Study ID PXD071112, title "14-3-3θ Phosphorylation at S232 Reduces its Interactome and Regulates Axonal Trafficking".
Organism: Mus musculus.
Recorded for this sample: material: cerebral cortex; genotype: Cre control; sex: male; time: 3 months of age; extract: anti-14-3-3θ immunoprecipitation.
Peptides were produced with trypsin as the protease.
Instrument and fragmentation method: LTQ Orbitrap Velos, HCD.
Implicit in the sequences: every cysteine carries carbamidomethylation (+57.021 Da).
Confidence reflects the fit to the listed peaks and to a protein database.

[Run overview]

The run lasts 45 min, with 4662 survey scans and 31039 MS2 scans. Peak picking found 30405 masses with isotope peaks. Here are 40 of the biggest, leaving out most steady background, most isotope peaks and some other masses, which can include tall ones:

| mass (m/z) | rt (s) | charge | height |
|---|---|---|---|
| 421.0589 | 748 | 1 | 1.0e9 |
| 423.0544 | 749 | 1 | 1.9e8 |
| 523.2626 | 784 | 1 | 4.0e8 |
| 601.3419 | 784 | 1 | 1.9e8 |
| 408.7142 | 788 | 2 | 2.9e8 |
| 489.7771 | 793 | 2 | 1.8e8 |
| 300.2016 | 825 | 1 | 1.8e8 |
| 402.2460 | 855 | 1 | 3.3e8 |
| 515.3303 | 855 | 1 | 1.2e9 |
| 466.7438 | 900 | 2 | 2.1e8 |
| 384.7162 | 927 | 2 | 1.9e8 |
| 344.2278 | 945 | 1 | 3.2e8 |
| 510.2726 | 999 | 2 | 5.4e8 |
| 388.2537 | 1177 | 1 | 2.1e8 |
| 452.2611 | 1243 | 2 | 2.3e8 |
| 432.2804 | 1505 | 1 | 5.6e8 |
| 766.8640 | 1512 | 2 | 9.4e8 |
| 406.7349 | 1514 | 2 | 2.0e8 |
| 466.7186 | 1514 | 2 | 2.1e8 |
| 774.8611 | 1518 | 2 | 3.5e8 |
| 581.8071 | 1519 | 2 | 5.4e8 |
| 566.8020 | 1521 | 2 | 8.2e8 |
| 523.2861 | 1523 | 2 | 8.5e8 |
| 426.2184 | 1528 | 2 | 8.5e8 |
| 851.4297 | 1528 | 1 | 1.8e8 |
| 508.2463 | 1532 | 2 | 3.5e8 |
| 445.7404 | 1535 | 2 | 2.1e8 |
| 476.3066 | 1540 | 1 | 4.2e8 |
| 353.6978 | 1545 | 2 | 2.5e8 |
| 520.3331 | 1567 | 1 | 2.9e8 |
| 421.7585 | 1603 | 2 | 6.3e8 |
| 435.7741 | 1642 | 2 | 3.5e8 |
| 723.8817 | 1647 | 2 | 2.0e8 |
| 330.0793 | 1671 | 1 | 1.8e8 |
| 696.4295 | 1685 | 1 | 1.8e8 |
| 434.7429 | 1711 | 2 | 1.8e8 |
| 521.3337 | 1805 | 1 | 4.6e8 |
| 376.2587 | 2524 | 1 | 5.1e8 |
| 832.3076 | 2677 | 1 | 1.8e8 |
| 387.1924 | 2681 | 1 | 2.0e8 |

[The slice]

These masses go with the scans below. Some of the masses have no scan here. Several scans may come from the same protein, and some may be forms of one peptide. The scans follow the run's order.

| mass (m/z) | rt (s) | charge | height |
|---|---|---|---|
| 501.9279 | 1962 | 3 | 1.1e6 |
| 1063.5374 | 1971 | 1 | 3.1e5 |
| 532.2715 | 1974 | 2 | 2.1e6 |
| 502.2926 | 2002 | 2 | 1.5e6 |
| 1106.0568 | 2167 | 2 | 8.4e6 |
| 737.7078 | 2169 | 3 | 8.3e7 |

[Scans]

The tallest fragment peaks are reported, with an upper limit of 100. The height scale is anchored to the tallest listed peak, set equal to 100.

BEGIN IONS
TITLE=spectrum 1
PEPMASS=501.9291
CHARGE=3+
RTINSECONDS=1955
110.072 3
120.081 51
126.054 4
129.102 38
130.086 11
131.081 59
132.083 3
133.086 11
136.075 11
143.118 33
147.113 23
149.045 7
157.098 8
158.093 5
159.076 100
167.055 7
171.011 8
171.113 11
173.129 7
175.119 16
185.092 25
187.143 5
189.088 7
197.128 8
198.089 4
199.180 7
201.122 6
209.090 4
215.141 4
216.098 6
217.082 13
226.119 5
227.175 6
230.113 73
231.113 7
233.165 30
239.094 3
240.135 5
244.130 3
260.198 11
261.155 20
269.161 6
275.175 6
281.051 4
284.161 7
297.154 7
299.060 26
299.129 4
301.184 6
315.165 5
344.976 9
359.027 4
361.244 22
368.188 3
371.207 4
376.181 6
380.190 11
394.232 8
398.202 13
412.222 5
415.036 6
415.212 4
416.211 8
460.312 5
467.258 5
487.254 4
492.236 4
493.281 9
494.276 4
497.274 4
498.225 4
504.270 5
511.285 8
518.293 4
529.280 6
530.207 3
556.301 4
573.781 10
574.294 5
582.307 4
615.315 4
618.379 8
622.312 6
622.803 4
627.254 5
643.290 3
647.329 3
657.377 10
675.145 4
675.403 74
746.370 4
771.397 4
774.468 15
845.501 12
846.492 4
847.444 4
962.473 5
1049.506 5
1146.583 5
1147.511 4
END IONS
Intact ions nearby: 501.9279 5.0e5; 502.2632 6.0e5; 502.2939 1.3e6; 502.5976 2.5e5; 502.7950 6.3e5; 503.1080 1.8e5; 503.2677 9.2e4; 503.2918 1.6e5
Peaks accounted for: 147.113 [y1] | 131.081 [y2 2+] | 376.181 [y3] | 504.270 [y4] | 962.473 [y8] | 1049.506 [y9] | 573.781 [y10 2+] | 415.212 [y11 3+] | 261.155 [b2] | 622.312 [b11 2+] | 129.102 [y1-H2O] | 130.086 [y1-NH3] | 244.130 [y2-NH3] | 487.254 [y4-NH3] | 233.165 [a2] | 530.207 [int PSSEE] | 643.290 [int PSSEEL] | 120.081 [imm. F]
Potential peptides:
* LFPPSSEELKDNK	confident, 99%

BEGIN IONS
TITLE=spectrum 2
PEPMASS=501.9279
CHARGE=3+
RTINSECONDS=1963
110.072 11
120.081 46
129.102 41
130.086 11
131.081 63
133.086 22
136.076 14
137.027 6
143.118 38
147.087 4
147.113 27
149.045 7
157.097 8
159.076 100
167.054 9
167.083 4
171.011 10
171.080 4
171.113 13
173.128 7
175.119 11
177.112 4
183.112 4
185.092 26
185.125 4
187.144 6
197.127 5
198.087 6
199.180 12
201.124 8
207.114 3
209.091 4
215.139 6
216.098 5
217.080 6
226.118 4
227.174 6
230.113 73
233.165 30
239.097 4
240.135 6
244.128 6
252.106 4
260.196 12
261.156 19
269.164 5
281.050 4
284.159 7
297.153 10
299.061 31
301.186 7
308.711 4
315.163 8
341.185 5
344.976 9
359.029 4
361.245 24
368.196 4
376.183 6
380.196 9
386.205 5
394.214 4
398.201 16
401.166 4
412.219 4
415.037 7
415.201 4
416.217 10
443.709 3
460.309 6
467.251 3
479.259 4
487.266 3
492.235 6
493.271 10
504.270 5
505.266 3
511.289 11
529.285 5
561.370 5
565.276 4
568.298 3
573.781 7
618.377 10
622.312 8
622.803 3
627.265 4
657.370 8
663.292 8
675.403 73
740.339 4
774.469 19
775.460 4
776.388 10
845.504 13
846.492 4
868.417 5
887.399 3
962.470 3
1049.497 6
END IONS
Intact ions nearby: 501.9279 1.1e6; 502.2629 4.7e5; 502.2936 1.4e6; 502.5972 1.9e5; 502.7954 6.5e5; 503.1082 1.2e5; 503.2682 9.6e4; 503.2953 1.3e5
The same precursor as scan 1 and at about the same time. Shared peaks include scan 1's b11 2+, y1, y2 2+, y3, y4, y8, y9 and y10 2+.
Peaks accounted for: 147.113 [y1] | 131.081 [y2 2+] | 376.183 [y3] | 504.270 [y4] | 962.470 [y8] | 1049.497 [y9] | 573.781 [y10 2+] | 261.156 [b2] | 887.399 [b8] | 622.312 [b11 2+] | 129.102 [y1-H2O] | 130.086 [y1-NH3] | 244.128 [y2-NH3] | 565.276 [y10-NH3 2+] | 233.165 [a2] | 401.166 [int PSSE] | 120.081 [imm. F]
Potential peptides:
* LFPPSSEELKDNK	confident, 99%

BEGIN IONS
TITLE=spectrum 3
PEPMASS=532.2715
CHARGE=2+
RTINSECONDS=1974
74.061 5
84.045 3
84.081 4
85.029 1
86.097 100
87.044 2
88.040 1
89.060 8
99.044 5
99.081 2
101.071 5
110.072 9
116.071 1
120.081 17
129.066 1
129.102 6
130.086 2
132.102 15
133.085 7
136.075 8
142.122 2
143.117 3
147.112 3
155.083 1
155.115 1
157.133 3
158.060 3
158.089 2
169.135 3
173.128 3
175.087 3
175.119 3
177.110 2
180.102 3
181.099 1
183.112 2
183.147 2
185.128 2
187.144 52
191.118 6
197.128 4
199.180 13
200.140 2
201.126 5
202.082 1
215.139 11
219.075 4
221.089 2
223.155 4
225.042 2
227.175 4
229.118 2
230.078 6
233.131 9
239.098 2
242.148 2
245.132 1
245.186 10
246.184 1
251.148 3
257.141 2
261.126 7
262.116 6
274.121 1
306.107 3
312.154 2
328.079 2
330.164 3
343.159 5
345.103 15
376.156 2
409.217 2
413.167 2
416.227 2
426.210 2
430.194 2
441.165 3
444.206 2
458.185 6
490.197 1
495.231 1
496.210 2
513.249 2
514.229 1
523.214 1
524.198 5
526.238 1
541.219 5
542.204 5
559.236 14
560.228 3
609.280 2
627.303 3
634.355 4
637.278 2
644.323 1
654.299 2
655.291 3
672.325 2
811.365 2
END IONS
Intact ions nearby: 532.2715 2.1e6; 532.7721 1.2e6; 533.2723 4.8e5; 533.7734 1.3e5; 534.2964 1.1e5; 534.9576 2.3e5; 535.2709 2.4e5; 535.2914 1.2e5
Peaks accounted for: 132.102 [y1] | 245.186 [y2] | 215.139 [b2] | 330.164 [b3] | 444.206 [b4] | 559.236 [b5] | 672.325 [b6] | 227.175 [y2-H2O] | 197.128 [b2-H2O] | 312.154 [b3-H2O] | 541.219 [b5-H2O] | 542.204 [b5-NH3] | 655.291 [b6-NH3] | 74.061 [a1] | 187.144 [a2] | 644.323 [a6] | 202.082 [int DN-CO] | 229.118 [int LD] | 230.078 [int DN] | 233.131 [int IM(+15.99)-CO] | 261.126 [int IM(+15.99)] | 343.159 [int LDN] | 345.103 [int DND] | 376.156 [int DIM(+15.99)] | 458.185 [int LDND] | 490.197 [int NDIM(+15.99)] | 86.097 [imm. L/I] | 88.040 [imm. D]
Potential peptides:
* TLDNDIM(+15.99)LI	confident, 99%
Protein: Trypsin (P00761, Sus scrofa), a common contaminant

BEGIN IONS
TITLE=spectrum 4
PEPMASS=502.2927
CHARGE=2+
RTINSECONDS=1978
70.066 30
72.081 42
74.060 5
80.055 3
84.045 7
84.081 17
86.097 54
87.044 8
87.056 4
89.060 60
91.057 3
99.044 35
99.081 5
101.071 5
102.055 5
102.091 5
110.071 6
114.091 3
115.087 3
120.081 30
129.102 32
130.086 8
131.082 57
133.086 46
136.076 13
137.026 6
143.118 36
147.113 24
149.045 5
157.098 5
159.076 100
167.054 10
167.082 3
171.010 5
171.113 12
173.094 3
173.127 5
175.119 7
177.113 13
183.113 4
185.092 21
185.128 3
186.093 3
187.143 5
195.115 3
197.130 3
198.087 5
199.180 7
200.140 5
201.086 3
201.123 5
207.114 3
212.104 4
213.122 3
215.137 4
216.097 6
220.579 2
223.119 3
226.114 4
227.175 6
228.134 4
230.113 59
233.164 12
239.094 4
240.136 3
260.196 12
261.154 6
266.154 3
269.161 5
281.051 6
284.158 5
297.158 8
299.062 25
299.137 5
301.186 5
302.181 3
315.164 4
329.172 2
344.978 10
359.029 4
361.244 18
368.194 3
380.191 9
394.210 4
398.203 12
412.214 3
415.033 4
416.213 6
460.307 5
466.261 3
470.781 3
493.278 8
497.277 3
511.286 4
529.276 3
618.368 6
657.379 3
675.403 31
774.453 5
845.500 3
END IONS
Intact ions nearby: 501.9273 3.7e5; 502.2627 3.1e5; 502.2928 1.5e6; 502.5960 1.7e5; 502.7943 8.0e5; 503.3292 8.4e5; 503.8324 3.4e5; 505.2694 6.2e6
Peaks accounted for: 147.113 [y1] | 260.196 [y2] | 361.244 [y3] | 460.307 [y4] | 675.403 [y7] | 845.500 [y9] | 159.076 [b2] | 230.113 [b3] | 129.102 [y1-H2O] | 130.086 [y1-NH3] | 212.104 [b3-H2O] | 368.194 [b5-H2O] | 131.082 [a2] | 198.087 [int GGT-H2O] | 216.097 [int GGT] | 228.134 [int AVG] | 315.164 [int VGGT] | 72.081 [imm. V] | 74.060 [imm. T] | 84.081 [imm. K-NH3] | 86.097 [imm. L/I]
Potential peptides:
* SAAVGGTVTIK	confident, 99%

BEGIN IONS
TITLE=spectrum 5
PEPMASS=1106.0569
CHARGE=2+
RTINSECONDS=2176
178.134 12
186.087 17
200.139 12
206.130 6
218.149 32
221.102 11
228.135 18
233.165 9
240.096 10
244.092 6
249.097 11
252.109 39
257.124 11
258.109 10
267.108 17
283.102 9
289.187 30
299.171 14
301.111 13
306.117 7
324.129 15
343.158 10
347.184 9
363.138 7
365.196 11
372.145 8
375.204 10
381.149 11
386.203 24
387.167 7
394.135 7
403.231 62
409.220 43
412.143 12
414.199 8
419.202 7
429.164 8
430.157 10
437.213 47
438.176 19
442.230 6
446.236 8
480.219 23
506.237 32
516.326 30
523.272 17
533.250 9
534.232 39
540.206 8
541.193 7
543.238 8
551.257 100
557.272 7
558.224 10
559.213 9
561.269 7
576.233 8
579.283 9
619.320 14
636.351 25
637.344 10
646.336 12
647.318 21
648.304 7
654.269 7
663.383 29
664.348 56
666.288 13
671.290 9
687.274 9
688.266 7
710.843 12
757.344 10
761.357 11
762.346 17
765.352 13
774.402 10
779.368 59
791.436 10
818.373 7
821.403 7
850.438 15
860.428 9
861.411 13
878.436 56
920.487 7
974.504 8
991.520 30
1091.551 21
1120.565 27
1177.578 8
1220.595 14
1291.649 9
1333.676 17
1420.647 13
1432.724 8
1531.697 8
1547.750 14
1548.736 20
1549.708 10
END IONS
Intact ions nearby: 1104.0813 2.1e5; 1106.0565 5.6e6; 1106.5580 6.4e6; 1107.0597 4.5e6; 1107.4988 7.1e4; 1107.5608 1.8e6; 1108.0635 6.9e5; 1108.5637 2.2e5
Peaks accounted for: 218.149 [y2] | 289.187 [y3] | 403.231 [y4] | 663.383 [y6] | 791.436 [y7] | 920.487 [y8] | 1091.551 [y10] | 1220.595 [y11] | 1333.676 [y12] | 1432.724 [y13] | 1547.750 [y14] | 774.402 [y14 2+] | 437.213 [b4] | 551.257 [b5] | 664.348 [b6] | 779.368 [b7] | 878.436 [b8] | 991.520 [b9] | 1120.565 [b10] | 1177.578 [b11] | 1291.649 [b12] | 1420.647 [b13] | 710.843 [b13 2+] | 1548.736 [b14] | 200.139 [y2-H2O] | 386.203 [y4-NH3] | 419.202 [b4-H2O] | 533.250 [b5-H2O] | 534.232 [b5-NH3] | 646.336 [b6-H2O] | 647.318 [b6-NH3] | 761.357 [b7-H2O] | 762.346 [b7-NH3] | 860.428 [b8-H2O] | 861.411 [b8-NH3] | 974.504 [b9-NH3] | 1531.697 [b14-NH3] | 409.220 [a4] | 636.351 [a6] | 850.438 [a8] | 186.087 [int NA] | 228.135 [int NI] | 240.096 [int EQ-H2O] | 244.092 [int NE] | 249.097 [int EH-H2O] | 252.109 [int HN] | 257.124 [int NAA] | 258.109 [int EQ] | 267.108 [int EH] | 299.171 [int INA] | 306.117 [int GEH-H2O] | 324.129 [int GEH] | 363.138 [int EHN-H2O] | 365.196 [int HNI] | 375.204 [int FIN] | 381.149 [int EHN] | 414.199 [int LEGN] | 430.157 [int EGNE] | 438.176 [int GEHN] | 442.230 [int NIDV] | 480.219 [int HNID]
Potential peptides:
* LGEHNIDVLEGNEQFINAAK	confident, 99%
Protein: Trypsin (P00761, Sus scrofa), a common contaminant

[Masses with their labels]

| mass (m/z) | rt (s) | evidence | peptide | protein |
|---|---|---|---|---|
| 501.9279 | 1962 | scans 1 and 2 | LFPPSSEELKDNK | - |
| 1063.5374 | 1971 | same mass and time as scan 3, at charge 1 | TLDNDIM(+15.99)LI | Trypsin (P00761) of Sus scrofa, a contaminant |
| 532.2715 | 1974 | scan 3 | TLDNDIM(+15.99)LI | Trypsin (P00761) of Sus scrofa, a contaminant |
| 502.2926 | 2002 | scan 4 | SAAVGGTVTIK | - |
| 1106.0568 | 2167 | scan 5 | LGEHNIDVLEGNEQFINAAK | Trypsin (P00761) of Sus scrofa, a contaminant |
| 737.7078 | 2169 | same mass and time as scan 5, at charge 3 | LGEHNIDVLEGNEQFINAAK | Trypsin (P00761) of Sus scrofa, a contaminant |

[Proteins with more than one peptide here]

- Scans 3 and 5: 2 peptides of Trypsin (P00761, Sus scrofa), a common contaminant. These scans cover residues 58-77 and 88-96 of its 231 residues.